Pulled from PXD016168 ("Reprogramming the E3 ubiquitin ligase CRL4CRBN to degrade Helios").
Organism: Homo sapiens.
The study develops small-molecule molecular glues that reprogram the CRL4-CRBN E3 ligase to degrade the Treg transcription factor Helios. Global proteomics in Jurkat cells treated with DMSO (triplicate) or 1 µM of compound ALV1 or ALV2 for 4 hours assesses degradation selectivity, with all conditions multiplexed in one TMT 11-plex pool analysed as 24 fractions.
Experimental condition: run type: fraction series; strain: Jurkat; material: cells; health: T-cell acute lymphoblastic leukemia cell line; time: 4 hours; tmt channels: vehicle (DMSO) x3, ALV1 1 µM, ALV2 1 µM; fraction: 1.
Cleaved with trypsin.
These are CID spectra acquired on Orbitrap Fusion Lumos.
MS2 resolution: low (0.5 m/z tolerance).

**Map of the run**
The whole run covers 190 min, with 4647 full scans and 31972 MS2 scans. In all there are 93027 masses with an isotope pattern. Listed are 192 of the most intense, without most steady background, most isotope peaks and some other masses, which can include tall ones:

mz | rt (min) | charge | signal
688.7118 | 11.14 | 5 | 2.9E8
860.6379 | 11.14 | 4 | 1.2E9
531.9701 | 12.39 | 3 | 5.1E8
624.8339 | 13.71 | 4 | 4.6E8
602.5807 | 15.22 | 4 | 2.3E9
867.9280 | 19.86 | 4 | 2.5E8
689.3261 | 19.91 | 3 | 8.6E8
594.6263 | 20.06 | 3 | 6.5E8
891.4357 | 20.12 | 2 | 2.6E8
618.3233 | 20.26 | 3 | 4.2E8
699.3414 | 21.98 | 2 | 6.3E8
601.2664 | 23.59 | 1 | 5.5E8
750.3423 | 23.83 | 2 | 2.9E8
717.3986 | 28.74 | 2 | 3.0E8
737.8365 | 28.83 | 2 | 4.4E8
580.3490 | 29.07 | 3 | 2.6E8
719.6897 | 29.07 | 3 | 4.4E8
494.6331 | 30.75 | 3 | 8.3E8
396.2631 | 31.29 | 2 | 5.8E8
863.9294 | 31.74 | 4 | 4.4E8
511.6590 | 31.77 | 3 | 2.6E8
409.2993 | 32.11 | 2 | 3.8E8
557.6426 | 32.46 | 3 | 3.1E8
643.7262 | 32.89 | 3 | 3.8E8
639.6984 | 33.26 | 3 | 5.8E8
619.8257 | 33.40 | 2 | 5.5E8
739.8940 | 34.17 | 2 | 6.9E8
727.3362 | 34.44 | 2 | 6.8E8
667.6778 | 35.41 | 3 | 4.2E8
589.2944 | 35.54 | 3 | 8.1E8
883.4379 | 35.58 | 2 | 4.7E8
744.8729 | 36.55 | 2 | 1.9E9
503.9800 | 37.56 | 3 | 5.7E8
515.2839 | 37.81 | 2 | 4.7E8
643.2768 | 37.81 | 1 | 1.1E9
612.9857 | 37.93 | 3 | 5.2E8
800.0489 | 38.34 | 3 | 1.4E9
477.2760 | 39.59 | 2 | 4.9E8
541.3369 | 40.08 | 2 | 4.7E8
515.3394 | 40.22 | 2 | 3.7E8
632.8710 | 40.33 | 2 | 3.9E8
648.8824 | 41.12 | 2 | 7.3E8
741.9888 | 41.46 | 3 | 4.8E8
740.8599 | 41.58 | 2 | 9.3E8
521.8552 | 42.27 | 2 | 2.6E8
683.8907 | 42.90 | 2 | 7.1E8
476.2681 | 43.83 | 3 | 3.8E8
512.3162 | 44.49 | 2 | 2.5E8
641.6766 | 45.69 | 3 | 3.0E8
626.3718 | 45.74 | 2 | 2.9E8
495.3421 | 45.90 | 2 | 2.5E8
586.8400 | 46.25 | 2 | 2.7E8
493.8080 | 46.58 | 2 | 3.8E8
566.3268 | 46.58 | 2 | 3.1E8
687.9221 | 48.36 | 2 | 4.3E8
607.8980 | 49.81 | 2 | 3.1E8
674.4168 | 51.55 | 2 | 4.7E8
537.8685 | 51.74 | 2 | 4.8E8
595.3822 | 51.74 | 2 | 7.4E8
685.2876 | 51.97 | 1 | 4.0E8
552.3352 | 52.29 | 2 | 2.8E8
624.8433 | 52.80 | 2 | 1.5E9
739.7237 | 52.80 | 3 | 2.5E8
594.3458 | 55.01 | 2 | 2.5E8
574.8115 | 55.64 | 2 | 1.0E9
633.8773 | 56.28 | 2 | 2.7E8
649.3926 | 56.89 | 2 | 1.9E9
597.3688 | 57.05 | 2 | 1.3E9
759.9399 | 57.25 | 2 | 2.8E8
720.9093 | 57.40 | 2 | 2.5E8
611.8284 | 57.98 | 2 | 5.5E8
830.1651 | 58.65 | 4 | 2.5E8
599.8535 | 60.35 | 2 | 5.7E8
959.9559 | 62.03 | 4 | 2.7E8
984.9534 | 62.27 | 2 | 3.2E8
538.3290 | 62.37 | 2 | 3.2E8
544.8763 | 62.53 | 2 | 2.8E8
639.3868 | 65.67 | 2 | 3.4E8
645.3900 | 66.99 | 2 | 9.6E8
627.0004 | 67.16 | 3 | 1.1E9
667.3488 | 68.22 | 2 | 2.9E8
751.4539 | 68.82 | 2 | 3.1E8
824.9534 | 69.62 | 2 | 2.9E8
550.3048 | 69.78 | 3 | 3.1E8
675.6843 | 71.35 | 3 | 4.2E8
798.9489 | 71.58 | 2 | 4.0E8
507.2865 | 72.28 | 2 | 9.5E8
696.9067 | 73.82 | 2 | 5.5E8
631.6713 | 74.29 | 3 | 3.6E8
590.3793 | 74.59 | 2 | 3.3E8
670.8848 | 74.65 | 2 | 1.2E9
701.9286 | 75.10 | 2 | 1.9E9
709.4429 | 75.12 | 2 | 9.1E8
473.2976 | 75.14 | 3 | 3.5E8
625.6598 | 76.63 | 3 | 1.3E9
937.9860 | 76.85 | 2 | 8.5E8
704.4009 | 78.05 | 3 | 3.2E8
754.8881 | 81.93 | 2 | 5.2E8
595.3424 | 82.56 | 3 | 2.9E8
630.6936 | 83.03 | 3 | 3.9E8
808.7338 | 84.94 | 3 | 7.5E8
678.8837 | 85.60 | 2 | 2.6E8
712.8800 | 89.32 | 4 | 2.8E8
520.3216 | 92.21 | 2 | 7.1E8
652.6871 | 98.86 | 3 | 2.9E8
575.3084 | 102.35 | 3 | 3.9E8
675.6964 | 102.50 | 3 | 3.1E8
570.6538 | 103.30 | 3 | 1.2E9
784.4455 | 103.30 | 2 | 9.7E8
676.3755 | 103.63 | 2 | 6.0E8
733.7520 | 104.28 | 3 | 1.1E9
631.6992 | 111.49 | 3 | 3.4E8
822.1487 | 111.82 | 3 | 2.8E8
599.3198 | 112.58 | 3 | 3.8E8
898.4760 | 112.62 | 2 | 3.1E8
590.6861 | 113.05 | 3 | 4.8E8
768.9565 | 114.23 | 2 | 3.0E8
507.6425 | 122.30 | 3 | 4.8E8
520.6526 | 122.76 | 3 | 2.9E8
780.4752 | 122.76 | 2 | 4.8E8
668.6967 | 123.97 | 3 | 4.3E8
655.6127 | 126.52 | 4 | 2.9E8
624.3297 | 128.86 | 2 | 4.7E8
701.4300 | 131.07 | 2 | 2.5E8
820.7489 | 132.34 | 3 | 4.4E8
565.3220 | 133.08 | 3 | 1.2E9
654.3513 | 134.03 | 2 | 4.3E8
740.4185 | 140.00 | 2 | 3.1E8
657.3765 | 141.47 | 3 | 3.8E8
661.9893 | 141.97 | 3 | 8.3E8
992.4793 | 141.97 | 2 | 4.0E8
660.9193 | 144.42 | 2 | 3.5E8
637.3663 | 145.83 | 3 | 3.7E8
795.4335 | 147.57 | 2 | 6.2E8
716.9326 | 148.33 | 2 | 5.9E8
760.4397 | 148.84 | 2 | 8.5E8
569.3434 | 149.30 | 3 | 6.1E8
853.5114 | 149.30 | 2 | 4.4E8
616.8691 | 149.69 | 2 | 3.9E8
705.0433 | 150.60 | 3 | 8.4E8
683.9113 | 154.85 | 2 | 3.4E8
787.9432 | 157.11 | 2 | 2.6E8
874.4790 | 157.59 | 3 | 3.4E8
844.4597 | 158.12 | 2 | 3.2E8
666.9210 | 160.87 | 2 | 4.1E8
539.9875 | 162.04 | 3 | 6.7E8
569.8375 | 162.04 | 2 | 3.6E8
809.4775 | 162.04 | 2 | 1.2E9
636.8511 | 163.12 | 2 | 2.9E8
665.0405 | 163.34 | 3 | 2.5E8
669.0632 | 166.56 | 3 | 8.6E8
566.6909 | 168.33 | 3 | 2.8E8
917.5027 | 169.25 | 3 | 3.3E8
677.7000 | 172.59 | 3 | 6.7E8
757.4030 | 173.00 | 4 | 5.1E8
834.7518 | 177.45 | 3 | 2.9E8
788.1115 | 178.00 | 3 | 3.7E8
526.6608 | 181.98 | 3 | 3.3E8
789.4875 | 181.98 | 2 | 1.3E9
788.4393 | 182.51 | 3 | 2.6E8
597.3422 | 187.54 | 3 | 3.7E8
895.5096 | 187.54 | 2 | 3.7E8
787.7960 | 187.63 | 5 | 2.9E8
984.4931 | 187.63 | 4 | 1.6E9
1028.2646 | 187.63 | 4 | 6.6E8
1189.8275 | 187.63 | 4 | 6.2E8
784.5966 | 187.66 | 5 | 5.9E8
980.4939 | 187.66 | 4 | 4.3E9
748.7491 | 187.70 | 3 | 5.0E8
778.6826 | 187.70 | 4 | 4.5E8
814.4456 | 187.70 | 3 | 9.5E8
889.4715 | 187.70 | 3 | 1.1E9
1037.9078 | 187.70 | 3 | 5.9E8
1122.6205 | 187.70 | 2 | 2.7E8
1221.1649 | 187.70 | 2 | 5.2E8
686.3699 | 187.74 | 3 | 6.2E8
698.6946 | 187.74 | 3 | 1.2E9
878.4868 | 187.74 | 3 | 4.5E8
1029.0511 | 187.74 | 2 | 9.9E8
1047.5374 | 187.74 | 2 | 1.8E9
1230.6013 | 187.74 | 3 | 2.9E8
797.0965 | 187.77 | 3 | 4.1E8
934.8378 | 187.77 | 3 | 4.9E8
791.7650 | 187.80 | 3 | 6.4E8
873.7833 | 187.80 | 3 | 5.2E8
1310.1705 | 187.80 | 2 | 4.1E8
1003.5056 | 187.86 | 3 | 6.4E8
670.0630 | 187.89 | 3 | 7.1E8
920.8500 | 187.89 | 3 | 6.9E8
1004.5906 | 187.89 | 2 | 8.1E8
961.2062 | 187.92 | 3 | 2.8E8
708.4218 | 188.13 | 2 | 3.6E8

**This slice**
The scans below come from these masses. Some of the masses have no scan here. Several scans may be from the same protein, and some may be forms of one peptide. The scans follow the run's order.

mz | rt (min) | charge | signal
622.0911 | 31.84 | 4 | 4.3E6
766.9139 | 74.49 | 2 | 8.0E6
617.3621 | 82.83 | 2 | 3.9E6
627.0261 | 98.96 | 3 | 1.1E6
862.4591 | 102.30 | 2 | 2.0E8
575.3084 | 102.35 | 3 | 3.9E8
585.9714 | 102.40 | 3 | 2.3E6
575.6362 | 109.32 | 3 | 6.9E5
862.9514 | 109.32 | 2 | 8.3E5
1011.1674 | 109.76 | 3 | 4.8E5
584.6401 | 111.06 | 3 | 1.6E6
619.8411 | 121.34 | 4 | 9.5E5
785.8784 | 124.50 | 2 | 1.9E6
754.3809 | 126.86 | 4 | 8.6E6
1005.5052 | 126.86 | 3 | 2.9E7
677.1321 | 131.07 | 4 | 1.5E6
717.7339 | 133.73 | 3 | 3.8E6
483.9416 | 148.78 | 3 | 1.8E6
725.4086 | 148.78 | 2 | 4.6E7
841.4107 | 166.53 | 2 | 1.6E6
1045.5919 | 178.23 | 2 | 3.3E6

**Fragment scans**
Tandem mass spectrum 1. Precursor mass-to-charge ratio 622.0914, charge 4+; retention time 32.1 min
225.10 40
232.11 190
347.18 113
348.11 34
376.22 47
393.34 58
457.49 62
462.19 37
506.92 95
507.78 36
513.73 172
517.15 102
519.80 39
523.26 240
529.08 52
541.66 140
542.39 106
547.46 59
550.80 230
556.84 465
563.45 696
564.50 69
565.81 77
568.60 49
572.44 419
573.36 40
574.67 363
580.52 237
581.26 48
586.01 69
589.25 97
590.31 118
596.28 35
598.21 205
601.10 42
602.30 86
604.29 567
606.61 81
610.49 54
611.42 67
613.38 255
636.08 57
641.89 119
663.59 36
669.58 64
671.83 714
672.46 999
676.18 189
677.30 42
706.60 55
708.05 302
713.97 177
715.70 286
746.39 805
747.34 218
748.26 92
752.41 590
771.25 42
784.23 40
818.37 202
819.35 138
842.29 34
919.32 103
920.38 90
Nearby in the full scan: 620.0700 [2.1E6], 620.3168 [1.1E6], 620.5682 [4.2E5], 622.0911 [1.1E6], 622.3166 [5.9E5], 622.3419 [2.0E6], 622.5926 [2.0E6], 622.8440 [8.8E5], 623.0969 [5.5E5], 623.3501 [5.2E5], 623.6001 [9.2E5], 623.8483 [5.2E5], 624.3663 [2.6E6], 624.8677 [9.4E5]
Ion assignments:
y2 232.11
y3 347.18
b3²⁺ 393.34
y4 462.19
b5²⁺ 506.92
b11³⁺ 523.26
b6²⁺ or b12-H2O³⁺ 550.80
b12³⁺ 556.84
y11²⁺ 572.44
b13³⁺ 580.52
b7²⁺ 586.01
b14³⁺ 604.29
b15³⁺ 641.89
b9²⁺ 671.83
y6 676.18
y6+i 677.30
b17³⁺ 713.97
b10²⁺ 715.70
y7 747.34
y7+i 748.26
b18³⁺ 752.41
y8 818.37
y8+i 819.35
y9 919.32
Best match: [TMT6plex]-K[TMT6plex]VVQVSAGDSHTAALTDDGR
How sure: high, 99%
From: Regulator of chromosome condensation (RCC1, P18754)

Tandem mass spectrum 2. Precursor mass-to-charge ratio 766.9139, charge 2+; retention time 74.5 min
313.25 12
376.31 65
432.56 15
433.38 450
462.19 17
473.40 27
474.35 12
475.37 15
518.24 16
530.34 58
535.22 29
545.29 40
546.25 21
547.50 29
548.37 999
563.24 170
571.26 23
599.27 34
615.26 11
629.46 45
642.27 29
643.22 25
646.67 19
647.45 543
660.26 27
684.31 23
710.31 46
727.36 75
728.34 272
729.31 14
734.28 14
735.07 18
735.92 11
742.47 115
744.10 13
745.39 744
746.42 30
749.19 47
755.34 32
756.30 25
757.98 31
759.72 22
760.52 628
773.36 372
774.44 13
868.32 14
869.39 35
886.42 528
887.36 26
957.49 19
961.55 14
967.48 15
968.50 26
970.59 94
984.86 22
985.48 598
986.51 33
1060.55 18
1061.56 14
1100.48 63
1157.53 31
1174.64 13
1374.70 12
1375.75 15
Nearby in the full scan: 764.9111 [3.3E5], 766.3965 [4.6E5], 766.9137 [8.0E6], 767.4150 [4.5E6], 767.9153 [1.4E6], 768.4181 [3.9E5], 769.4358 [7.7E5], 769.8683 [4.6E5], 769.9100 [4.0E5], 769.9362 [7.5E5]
Ion assignments:
y5-H2O 545.29
y5 563.24
b3-NH3 629.46
y6-H2O 642.27
y6 660.26
y7-NH3 742.47
parent-H2O²⁺ 757.98
y9-H2O 869.39
b7 970.59
b9-NH3 1157.53
b9 1174.64
Best match: [TMT6plex]-MERAGVPGFSPR
How sure: medium, 80%

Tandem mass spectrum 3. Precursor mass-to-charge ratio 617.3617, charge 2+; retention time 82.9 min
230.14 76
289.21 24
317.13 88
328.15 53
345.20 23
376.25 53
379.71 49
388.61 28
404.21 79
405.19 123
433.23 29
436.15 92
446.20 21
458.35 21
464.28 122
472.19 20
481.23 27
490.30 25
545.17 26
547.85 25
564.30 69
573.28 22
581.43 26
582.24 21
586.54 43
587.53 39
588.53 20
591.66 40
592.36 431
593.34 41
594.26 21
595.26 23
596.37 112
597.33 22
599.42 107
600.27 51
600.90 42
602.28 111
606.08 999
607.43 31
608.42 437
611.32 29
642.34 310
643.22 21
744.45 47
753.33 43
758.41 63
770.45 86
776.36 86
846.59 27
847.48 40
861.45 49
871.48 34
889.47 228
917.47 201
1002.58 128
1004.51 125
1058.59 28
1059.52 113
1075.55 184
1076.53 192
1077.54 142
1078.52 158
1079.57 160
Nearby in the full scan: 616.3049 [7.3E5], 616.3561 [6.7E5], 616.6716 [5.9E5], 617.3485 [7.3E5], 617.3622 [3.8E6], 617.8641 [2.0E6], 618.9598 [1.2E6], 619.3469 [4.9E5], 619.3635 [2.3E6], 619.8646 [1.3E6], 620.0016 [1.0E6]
Ion assignments:
a1 289.21
b1 317.13
y3-NH3 328.15
y3 345.20
a2 436.15
b2-H2O 446.20
y4 458.35
b2 464.28
a3 564.30
b3 592.36
b3+i 593.34
parent-H2O²⁺ 608.42
y6 642.34
y6+i 643.22
y7-NH3 753.33
b5-H2O 758.41
y7 770.45
b5 776.36
a6 861.45
b6-H2O 871.48
b6 889.47
y8 917.47
b7 1002.58
b8 1059.52
Best match: [TMT6plex]-SFQPSLLGR
How sure: high, 99%
From: Double-stranded RNA-specific adenosine deaminase (ADAR, P55265)

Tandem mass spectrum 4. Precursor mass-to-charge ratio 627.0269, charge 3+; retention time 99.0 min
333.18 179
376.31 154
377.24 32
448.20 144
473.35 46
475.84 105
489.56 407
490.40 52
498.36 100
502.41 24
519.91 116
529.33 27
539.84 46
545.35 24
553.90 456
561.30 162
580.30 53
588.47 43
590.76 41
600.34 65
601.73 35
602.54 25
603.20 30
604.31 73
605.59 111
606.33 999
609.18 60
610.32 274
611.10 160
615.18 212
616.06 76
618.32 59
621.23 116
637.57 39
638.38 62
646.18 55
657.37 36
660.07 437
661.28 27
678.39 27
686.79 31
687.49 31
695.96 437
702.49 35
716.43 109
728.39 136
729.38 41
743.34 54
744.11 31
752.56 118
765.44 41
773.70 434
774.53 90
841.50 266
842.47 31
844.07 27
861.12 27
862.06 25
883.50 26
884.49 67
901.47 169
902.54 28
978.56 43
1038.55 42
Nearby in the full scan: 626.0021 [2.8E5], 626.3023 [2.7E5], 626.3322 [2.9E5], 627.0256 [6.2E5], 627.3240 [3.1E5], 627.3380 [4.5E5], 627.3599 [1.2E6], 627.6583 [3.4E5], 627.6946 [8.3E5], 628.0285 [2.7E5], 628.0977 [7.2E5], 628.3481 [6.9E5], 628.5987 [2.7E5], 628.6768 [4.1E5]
Ion assignments:
y3 333.18
y4 448.20
b7²⁺ 489.56
y9²⁺ 519.91
b3 529.33
b8²⁺ 553.90
y5 561.30
b4 600.34
b9²⁺ 610.32
parent-H2O³⁺ 621.23
b10²⁺ 660.07
b11²⁺ 716.43
b5 728.39
b5+i 729.38
b12²⁺ 773.70
b6 841.50
b6+i 842.47
y8-H2O 883.50
y8-NH3 884.49
y8 901.47
y8+i 902.54
b7 978.56
y9 1038.55
Best match: [TMT6plex]-ELGAQLHQLVLN[Deamidated]SAR
How sure: high, 98%
From: Arf-GAP with coiled-coil, ANK repeat and PH domain-containing protein 1 (ACAP1, Q15027)

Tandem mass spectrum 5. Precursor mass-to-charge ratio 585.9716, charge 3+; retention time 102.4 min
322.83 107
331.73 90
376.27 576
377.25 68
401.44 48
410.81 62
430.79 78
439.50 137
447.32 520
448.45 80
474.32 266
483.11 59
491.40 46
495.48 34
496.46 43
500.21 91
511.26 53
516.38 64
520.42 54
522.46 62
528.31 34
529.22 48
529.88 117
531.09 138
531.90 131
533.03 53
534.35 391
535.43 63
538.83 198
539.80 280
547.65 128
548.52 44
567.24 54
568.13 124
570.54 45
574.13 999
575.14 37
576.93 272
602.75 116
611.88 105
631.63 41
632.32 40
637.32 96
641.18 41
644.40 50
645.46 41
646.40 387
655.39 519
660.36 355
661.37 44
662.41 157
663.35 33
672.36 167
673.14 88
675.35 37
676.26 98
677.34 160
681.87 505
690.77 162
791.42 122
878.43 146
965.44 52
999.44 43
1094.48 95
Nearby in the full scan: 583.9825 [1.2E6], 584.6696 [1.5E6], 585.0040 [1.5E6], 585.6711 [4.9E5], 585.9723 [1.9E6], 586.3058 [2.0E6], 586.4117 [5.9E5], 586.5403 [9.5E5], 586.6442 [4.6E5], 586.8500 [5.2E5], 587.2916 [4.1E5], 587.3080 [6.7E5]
Ion assignments:
y4²⁺ 331.73
y1 376.27
y1+i 377.25
y2 447.32
y2+i 448.45
b6-H2O²⁺ 474.32
b3-H2O 511.26
y3-H2O 516.38
b3 529.22
y3 534.35
y3+i 535.43
b7-H2O²⁺ 538.83
y7-H2O²⁺ 539.80
b7²⁺ 547.65
b8-H2O²⁺ 602.75
b8²⁺ 611.88
a4 632.32
y4-H2O 644.40
b9-H2O²⁺ 646.40
b9²⁺ 655.39
b4 660.36
b4+i 661.37
y4 662.41
y4+i 663.35
b10-H2O²⁺ 681.87
b10²⁺ 690.77
y5 791.42
y6 or b5 878.43
b6 965.44
b7 1094.48
Best match: [TMT6plex]-LGEMW[Dioxidation]SEQSAK[TMT6plex]
How sure: fairly high, 90%
From: High mobility group protein B2 (HMGB2, P26583)

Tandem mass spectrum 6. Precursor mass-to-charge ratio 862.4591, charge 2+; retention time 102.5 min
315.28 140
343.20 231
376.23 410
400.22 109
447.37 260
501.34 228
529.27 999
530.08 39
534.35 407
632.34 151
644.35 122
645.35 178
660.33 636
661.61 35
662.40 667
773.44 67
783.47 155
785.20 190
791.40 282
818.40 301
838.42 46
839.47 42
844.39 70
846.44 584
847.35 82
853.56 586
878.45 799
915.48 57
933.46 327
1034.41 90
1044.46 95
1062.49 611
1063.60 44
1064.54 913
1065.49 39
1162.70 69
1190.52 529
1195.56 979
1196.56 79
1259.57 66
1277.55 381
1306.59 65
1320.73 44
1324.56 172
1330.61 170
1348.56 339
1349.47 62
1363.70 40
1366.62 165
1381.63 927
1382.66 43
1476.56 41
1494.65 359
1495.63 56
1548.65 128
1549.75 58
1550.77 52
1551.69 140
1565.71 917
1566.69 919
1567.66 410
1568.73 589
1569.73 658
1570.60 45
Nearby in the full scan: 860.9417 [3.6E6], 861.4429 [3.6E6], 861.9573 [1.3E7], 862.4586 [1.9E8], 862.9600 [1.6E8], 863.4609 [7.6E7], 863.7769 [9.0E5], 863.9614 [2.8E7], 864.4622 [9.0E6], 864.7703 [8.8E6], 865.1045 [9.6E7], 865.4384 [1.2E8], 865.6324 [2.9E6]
Relative to scan 5, this peptide measures about 31.99 Da lighter. Recurring here: scan 5's b3, b4, y1, y2, y3, y4 and y5. Shifted by that mass: that scan's b6 to 933.46, b7 to 1062.49.
Ion assignments:
a1 315.28
b1 343.20
y1 376.23
b2 400.22
y2 447.37
a3 501.34
b3 529.27
b3+i 530.08
y3 534.35
a4 632.34
y4-H2O 644.35
y4-NH3 645.35
b4 660.33
y4 662.40
y5-H2O 773.44
y5 791.40
b5 846.44
b5+i 847.35
parent-H2O²⁺ 853.56
y6 878.45
b6-H2O 915.48
b6 933.46
a7 1034.41
b7-H2O 1044.46
b7 1062.49
b7+i 1063.60
y7 1064.54
y7+i 1065.49
b8 1190.52
y8 1195.56
y8+i 1196.56
b9-H2O 1259.57
b9 1277.55
y9-H2O 1306.59
y9 1324.56
b10-H2O 1330.61
b10 1348.56
b10+i 1349.47
y10-H2O 1363.70
y10 1381.63
y10+i 1382.66
Best match: [TMT6plex]-LGEMWSEQSAK[TMT6plex]
How sure: high, 99%
From: High mobility group protein B2 (HMGB2, P26583)

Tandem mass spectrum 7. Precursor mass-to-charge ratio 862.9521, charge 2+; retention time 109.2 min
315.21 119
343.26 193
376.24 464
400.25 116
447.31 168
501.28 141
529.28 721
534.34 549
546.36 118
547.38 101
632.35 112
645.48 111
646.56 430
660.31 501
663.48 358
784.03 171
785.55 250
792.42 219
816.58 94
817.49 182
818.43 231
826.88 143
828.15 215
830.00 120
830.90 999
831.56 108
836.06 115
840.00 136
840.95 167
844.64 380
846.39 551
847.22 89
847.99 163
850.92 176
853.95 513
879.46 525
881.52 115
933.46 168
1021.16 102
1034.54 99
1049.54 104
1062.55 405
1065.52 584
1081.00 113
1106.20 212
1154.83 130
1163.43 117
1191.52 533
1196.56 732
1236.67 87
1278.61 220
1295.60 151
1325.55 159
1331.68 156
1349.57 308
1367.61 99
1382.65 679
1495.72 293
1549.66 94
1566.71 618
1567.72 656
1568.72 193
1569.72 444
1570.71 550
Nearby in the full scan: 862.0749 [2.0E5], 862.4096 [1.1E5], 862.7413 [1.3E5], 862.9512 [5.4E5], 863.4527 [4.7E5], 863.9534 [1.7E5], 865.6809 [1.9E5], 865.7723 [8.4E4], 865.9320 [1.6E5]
Relative to scan 6, the neutral mass is about 0.99 Da heavier. Shared peaks include scan 6's b3, b4, b5, b6, b7, y1, y2 and y3.
Ion assignments:
a1 315.21
b1 343.26
y1 376.24
b2 400.25
y2 447.31
a3 501.28
b3 529.28
y3 534.34
a4 632.35
b4 660.31
y4 or y9²⁺ 663.48
y5 792.42
a5 818.43
b5 846.39
b5+i 847.22
parent-H2O²⁺ 853.95
y6 879.46
b6 933.46
a7 1034.54
b7 1062.55
y7 1065.52
b8 1191.52
y8 1196.56
b9 1278.61
y9 1325.55
b10-H2O 1331.68
b10 1349.57
y10 1382.65
Best match: [TMT6plex]-LGEMWSEQ[Deamidated]SAK[TMT6plex]
How sure: high, 99%
From: High mobility group protein B2 (HMGB2, P26583)

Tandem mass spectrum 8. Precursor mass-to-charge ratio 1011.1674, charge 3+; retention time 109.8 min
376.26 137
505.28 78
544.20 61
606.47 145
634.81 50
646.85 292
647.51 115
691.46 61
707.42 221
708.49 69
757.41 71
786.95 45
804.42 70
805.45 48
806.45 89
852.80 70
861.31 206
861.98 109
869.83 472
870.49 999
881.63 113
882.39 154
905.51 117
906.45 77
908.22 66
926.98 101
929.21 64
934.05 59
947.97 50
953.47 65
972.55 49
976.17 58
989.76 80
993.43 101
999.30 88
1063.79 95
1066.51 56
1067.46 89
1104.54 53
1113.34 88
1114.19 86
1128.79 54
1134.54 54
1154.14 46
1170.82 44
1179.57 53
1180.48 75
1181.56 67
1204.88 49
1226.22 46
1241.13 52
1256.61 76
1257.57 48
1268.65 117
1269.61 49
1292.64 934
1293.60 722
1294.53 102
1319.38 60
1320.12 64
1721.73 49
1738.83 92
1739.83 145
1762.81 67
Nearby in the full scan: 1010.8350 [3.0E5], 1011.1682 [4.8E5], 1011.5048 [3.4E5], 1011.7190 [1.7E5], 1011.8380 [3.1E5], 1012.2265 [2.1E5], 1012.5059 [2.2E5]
Ion assignments:
y1 376.26
y2 505.28
b3 544.20
y3 606.47
y9²⁺ 634.81
b9²⁺ 646.85
b4 691.46
y4 707.42
y4+i 708.49
b5 804.42
y5 806.45
y14²⁺ 870.49
b14²⁺ 882.39
b6 905.51
b6+i 906.45
y15²⁺ 926.98
y6 953.47
y17²⁺ 1063.79
y7 1067.46
b18-H2O²⁺ 1104.54
b18²⁺ 1113.34
b19-H2O²⁺ 1154.14
b8 1179.57
y9 1268.65
y9+i 1269.61
b9 1292.64
b9+i 1293.60
y14 1739.83
Best match: [TMT6plex]-NAEFLTC[Carbamidomethyl]NIPTSN[Deamidated]ASNNM[Oxidation]VTTEK[TMT6plex]
How sure: medium, 80%
Could also be: [TMT6plex]-NAEFLTC[Carbamidomethyl]NIPTSNASNNM[Oxidation]VTTEK[TMT6plex] as its M+1 isotope - very low, 5%
From: Double-stranded RNA-specific adenosine deaminase (ADAR, P55265)

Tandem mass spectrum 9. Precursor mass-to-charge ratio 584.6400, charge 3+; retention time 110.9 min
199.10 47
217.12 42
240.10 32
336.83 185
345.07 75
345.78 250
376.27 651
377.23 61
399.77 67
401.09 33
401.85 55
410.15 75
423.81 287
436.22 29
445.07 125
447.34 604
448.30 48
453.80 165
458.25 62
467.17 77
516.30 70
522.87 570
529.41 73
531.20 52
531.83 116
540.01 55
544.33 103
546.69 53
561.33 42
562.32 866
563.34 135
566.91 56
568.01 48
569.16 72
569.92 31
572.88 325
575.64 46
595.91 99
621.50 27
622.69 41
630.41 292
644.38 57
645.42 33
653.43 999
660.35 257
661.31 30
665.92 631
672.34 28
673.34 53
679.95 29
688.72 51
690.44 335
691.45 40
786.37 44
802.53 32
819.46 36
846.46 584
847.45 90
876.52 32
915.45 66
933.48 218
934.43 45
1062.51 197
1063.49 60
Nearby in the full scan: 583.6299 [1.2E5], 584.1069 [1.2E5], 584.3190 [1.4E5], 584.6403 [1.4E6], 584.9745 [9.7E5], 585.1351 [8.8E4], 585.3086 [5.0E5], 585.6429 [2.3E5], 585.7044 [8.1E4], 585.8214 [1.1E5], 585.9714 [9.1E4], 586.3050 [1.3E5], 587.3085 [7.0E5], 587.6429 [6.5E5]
Relative to scan 6, this peptide measures about 27.99 Da heavier. Shared peaks include that scan's b3, b4, b5, b6, b7, y1 and y2. Shifted by that mass: scan 6's y3 to 562.32, y4 to 690.44, y5 to 819.46.
Ion assignments:
y4²⁺ 345.78
y1 376.27
y1+i 377.23
y5²⁺ 410.15
b5²⁺ 423.81
y2 447.34
y2+i 448.30
y6²⁺ 453.80
b6-H2O²⁺ 458.25
b7-H2O²⁺ 522.87
b3 529.41
b7²⁺ 531.83
y3-H2O 544.33
y7²⁺ 546.69
y3 562.32
y3+i 563.34
b8²⁺ 595.91
b9²⁺ 653.43
b4 660.35
b4+i 661.31
y4-NH3 673.34
y4 690.44
y4+i 691.45
y5 819.46
b5 846.46
b5+i 847.45
b6-H2O 915.45
b6 933.48
b6+i 934.43
b7 1062.51
b7+i 1063.49
Best match: [TMT6plex]-LGEMWSEQS[Formyl]AK[TMT6plex]
How sure: fairly high, 90%
From: High mobility group protein B2 (HMGB2, P26583)

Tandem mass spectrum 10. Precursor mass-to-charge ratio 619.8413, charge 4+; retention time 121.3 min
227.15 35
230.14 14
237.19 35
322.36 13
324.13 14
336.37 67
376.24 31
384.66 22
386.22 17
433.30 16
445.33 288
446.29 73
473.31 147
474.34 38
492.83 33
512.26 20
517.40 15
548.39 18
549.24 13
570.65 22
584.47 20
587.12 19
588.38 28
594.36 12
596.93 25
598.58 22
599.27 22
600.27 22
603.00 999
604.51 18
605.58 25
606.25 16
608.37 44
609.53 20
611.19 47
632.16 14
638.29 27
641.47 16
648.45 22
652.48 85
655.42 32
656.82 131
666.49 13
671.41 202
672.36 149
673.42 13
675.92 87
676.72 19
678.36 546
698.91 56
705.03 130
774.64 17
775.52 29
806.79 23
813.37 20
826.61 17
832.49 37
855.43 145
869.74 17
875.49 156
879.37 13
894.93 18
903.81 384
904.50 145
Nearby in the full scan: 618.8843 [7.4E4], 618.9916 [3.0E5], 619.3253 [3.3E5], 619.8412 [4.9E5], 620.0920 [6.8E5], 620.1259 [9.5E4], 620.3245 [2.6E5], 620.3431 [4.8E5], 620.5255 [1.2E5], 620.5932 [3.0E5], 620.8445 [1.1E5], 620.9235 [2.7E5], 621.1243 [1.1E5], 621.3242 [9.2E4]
Ion assignments:
b4²⁺ 336.37
b2 445.33
b2+i 446.29
y11²⁺ 584.47
y17³⁺ 603.00
b10²⁺ 655.42
b4 671.41
y19³⁺ 678.36
y16²⁺ 855.43
y17²⁺ 903.81
Best match: SK[TMT6plex]PEPPSEDLGSLHPGALLFR
How sure: high, 98%
From: Arf-GAP with coiled-coil, ANK repeat and PH domain-containing protein 1 (ACAP1, Q15027)

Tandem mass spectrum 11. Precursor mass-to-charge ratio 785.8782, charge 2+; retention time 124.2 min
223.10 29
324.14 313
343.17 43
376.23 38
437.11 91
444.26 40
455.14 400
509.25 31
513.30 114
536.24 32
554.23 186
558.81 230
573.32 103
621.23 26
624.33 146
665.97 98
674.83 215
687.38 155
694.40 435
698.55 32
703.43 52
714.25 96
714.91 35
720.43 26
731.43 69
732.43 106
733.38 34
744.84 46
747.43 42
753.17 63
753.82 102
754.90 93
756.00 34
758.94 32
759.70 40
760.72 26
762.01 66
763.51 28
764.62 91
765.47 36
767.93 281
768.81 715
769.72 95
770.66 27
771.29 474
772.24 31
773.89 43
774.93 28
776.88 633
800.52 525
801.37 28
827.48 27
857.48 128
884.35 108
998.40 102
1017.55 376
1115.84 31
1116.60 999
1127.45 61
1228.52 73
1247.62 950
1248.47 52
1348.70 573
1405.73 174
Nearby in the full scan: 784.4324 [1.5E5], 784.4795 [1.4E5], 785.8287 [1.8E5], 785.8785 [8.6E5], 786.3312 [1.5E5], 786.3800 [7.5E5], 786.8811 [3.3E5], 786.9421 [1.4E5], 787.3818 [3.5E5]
Ion assignments:
y2 223.10
y3 324.14
b1 343.17
y4-H2O 437.11
b2 444.26
y4 455.14
y5-H2O 536.24
y5 554.23
b3 573.32
b4 687.38
y6 714.25
y7 771.29
y7+i 772.24
parent-H2O²⁺ 776.88
b5 800.52
b5+i 801.37
b6 857.48
y8 884.35
y9 998.40
b7 1017.55
b8 1116.60
y10 1127.45
y11 1228.52
b9 1247.62
b9+i 1248.47
b10 1348.70
b11 1405.73
Best match: [TMT6plex]-ITENIGC[Carbamidomethyl]VMTGM[Oxidation]
How sure: high, 99%
From: Proteasome subunit alpha type-6 (PSMA6, P60900)

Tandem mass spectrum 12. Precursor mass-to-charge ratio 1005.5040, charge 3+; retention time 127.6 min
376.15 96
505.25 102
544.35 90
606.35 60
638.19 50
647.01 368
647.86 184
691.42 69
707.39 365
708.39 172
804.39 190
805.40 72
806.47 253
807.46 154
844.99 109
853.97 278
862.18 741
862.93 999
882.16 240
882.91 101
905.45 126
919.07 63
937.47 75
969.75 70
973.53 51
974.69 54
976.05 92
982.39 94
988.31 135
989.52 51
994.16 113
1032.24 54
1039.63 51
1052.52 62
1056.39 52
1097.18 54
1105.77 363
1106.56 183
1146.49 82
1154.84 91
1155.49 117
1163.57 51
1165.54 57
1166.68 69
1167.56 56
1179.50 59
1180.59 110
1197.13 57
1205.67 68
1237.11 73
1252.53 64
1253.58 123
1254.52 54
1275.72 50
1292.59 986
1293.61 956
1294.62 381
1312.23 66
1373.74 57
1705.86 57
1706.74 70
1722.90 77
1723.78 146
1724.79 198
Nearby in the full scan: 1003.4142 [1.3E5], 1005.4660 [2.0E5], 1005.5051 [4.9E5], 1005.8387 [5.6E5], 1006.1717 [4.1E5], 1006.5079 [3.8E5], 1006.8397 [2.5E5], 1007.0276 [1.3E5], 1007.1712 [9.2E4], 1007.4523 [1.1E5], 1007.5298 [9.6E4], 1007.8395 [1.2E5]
Ion assignments:
y1 376.15
y2 505.25
b3 544.35
y3 606.35
b9²⁺ 647.01
b4 691.42
y4 707.39
y4+i 708.39
b5 804.39
b5+i 805.40
y5 806.47
y5+i 807.46
y14²⁺ 862.18
b14²⁺ 882.16
b6 905.45
y6 937.47
b16-H2O²⁺ 973.53
b16²⁺ 982.39
b17²⁺ 1039.63
y18-H2O²⁺ 1097.18
y18²⁺ 1105.77
b19²⁺ 1154.84
y8 1165.54
b8 1179.50
y9 1252.53
b9 1292.59
b9+i 1293.61
y14-NH3 1705.86
y14-NH3+i 1706.74
y14 1722.90
Best match: [TMT6plex]-NAEFLTC[Carbamidomethyl]NIPTSNASNNMVTTEK[TMT6plex]
How sure: high, 99%
From: Double-stranded RNA-specific adenosine deaminase (ADAR, P55265)

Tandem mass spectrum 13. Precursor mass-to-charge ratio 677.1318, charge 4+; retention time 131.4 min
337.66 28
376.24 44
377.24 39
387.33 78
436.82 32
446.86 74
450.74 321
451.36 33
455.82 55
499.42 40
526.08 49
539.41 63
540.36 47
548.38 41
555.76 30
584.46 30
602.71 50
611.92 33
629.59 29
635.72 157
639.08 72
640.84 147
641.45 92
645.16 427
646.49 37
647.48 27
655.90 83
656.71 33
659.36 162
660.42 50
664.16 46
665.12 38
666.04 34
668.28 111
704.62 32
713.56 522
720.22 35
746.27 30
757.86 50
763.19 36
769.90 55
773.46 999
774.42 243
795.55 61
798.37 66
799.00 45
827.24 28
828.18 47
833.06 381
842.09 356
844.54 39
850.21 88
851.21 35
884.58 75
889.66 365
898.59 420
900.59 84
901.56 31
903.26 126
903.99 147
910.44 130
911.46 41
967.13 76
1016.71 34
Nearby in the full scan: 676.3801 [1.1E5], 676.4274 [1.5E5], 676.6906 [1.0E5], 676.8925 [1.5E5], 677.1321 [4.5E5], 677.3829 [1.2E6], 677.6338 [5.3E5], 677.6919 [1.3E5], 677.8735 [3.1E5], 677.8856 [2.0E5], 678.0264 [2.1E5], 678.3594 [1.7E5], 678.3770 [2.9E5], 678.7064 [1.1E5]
Against scan 10, the neutral mass is about 229.16 Da heavier. Recurring here: that scan's y11²⁺. Shifted by that mass, divided by the ion's charge: that scan's b4 to 900.59, b4²⁺ to 450.74.
Ion assignments:
b4²⁺ 450.74
y4 548.38
y11²⁺ 584.46
y12²⁺ 640.84
b14³⁺ 645.16
a2 646.49
b8²⁺ 655.90
y6-NH3 659.36
y6-NH3+i 660.42
b9²⁺ 713.56
y7 773.46
y7+i 774.42
b12-H2O²⁺ 833.06
b12²⁺ 842.09
b13-H2O²⁺ 889.66
b13²⁺ 898.59
b4 900.59
b4+i 901.56
y17²⁺ 903.26
y8 910.44
y8+i 911.46
b14²⁺ 967.13
y19²⁺ 1016.71
Best match: [TMT6plex]-SK[TMT6plex]PEPPSEDLGSLHPGALLFR
How sure: high, 99%
From: Arf-GAP with coiled-coil, ANK repeat and PH domain-containing protein 1 (ACAP1, Q15027)

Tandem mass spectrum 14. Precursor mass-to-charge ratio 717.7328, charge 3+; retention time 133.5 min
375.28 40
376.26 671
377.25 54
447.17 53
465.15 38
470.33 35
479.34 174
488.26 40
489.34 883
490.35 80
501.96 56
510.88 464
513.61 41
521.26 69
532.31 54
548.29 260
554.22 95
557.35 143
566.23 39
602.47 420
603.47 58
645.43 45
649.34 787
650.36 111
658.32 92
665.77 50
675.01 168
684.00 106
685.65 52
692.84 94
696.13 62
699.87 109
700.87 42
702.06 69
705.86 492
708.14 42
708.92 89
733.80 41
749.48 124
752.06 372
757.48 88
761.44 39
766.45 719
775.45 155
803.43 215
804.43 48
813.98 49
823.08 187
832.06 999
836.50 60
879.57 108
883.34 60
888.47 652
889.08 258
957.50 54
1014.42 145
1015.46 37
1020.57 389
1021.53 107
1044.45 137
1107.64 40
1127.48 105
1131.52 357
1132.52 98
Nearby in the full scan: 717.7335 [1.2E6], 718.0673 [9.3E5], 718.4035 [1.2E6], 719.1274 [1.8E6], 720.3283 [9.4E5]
Ion assignments:
y4²⁺ 375.28
y1 376.26
y1+i 377.25
b7²⁺ 479.34
y2 489.34
y2+i 490.35
y7²⁺ 510.88
b2 521.26
y8²⁺ 554.22
b9-H2O²⁺ 557.35
b9²⁺ 566.23
y3 602.47
y3+i 603.47
b3 649.34
b3+i 650.36
b11²⁺ 658.32
y11²⁺ 675.01
b12-H2O²⁺ 692.84
b12²⁺ 702.06
y4 749.48
y13²⁺ 752.06
b13-H2O²⁺ 766.45
b13²⁺ or a5 775.45
b5 803.43
b5+i 804.43
b14-H2O²⁺ 823.08
b14²⁺ 832.06
y5 836.50
b15-H2O²⁺ 879.57
b6-NH3 883.34
b15²⁺ 888.47
b7 957.50
y7 1020.57
y7+i 1021.53
b8 1044.45
y8 1107.64
b9 1131.52
b9+i 1132.52
Best match: [TMT6plex]-YQQPGPGSSPSSFLLK[TMT6plex]
How sure: high, 99%
From: Double-stranded RNA-specific adenosine deaminase (ADAR, P55265)

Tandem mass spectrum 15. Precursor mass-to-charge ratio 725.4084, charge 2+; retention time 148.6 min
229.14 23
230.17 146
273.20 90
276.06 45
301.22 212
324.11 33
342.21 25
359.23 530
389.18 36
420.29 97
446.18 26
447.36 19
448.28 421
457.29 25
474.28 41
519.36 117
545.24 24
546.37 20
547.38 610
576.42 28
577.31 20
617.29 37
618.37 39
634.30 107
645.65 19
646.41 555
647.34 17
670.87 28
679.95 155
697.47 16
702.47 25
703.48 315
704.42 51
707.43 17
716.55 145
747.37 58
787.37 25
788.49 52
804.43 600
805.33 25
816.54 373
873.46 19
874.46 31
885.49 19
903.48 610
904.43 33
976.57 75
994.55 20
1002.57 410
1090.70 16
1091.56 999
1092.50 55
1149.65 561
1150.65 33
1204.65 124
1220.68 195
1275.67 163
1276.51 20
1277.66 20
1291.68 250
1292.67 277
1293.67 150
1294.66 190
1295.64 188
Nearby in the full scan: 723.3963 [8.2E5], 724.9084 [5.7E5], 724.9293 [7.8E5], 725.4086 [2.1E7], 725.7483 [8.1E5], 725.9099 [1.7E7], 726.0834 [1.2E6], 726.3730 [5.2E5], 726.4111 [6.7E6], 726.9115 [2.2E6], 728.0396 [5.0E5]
Ion assignments:
y2-NH3 229.14
a1 273.20
b1 301.22
y3-NH3 342.21
y3 359.23
a2 420.29
b2 448.28
y4-NH3 457.29
y4 474.28
a3 519.36
b3 547.38
y5-NH3 617.29
a4 618.37
y5 634.30
b4 646.41
b4+i 647.34
b5 703.48
b5+i 704.42
parent-H2O²⁺ 716.55
y6 747.37
y7-NH3 787.37
a6 788.49
y7 804.43
y7+i 805.33
b6 816.54
y8-H2O 885.49
y8 903.48
y8+i 904.43
b7 976.57
y9 1002.57
b8 1091.56
b8+i 1092.50
y10 1149.65
y10+i 1150.65
b9 1204.65
b10 1275.67
b10+i 1276.51
Best match: [TMT6plex]-AFVVGIC[Carbamidomethyl]DLAR
How sure: high, 99%
From: Arf-GAP with coiled-coil, ANK repeat and PH domain-containing protein 1 (ACAP1, Q15027)

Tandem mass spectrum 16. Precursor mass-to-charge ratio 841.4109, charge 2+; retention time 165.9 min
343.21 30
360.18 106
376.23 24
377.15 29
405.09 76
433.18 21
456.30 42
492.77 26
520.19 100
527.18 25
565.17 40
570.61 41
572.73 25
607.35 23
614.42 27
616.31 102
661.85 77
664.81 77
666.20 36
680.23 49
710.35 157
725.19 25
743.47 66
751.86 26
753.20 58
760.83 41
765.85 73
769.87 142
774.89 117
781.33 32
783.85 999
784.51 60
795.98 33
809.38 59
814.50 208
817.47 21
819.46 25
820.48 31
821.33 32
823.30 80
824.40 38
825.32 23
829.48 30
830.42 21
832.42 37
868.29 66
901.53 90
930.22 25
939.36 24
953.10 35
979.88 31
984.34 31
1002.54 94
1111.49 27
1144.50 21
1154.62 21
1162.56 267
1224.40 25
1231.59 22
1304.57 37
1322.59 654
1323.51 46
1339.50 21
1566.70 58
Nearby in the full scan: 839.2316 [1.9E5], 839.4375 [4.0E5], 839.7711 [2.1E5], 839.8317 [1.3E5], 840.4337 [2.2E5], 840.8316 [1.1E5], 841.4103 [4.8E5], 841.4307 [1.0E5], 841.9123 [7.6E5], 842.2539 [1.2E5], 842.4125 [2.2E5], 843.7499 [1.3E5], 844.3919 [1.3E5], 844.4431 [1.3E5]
Ion assignments:
b1 343.21
y3 360.18
b2 456.30
y4 520.19
b4 614.42
y5 680.23
b5 743.47
y6 781.33
b6 814.50
parent-H2O²⁺ 832.42
y7 868.29
b7 901.53
y8 939.36
b8 1002.54
b9-H2O 1144.50
b9 1162.56
b10-H2O 1304.57
b10 1322.59
b10+i 1323.51
y12 1339.50
b12 1566.70
Best match: [TMT6plex]-LLGTEASTC[Carbamidomethyl]C[Carbamidomethyl]PFP
How sure: high, 99%
From: L-fucose kinase (FCSK, Q8N0W3)

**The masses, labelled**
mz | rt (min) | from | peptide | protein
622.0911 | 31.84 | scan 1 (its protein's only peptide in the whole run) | [TMT6plex]-K[TMT6plex]VVQVSAGDSHTAALTDDGR | RCC1 (rests on one peptide)
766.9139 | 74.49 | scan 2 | [TMT6plex]-MERAGVPGFSPR (uncertain) | -
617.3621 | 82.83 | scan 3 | [TMT6plex]-SFQPSLLGR | ADAR
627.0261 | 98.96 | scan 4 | [TMT6plex]-ELGAQLHQLVLN[Deamidated]SAR | ACAP1
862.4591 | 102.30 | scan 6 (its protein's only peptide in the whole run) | [TMT6plex]-LGEMWSEQSAK[TMT6plex] | HMGB2 (rests on one peptide)
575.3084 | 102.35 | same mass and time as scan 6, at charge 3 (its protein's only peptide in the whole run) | [TMT6plex]-LGEMWSEQSAK[TMT6plex] | HMGB2 (rests on one peptide)
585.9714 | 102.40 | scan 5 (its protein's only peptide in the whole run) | [TMT6plex]-LGEMW[Dioxidation]SEQSAK[TMT6plex] | HMGB2 (rests on one peptide)
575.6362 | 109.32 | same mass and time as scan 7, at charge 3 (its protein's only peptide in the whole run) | [TMT6plex]-LGEMWSEQ[Deamidated]SAK[TMT6plex] | HMGB2 (rests on one peptide)
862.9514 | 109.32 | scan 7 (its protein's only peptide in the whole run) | [TMT6plex]-LGEMWSEQ[Deamidated]SAK[TMT6plex] | HMGB2 (rests on one peptide)
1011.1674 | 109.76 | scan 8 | [TMT6plex]-NAEFLTC[Carbamidomethyl]NIPTSN[Deamidated]ASNNM[Oxidation]VTTEK[TMT6plex] (modification uncertain) | ADAR
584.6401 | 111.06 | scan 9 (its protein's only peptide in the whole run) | [TMT6plex]-LGEMWSEQS[Formyl]AK[TMT6plex] | HMGB2 (rests on one peptide)
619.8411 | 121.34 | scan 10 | SK[TMT6plex]PEPPSEDLGSLHPGALLFR | ACAP1
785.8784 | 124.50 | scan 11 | [TMT6plex]-ITENIGC[Carbamidomethyl]VMTGM[Oxidation] | PSMA6
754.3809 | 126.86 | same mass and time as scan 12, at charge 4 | [TMT6plex]-NAEFLTC[Carbamidomethyl]NIPTSNASNNMVTTEK[TMT6plex] | ADAR
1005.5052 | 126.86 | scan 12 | [TMT6plex]-NAEFLTC[Carbamidomethyl]NIPTSNASNNMVTTEK[TMT6plex] | ADAR
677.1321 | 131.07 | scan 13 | [TMT6plex]-SK[TMT6plex]PEPPSEDLGSLHPGALLFR | ACAP1
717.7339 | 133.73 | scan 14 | [TMT6plex]-YQQPGPGSSPSSFLLK[TMT6plex] | ADAR
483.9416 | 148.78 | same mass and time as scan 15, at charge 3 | [TMT6plex]-AFVVGIC[Carbamidomethyl]DLAR | ACAP1
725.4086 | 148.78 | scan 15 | [TMT6plex]-AFVVGIC[Carbamidomethyl]DLAR | ACAP1
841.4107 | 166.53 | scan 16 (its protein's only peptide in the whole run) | [TMT6plex]-LLGTEASTC[Carbamidomethyl]C[Carbamidomethyl]PFP | FCSK (rests on one peptide)
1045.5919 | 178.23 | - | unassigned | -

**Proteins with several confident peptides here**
- Scans 3, 8, 12 and 14: 3 peptides of Double-stranded RNA-specific adenosine deaminase (ADAR, P55265). These scans cover residues 27-42, 386-408 and 858-866 of its 1226 residues.
- Scans 4, 10, 13 and 15: 3 peptides of Arf-GAP with coiled-coil, ANK repeat and PH domain-containing protein 1 (ACAP1, Q15027). These scans cover residues 58-68, 219-233 and 557-577 of its 740 residues.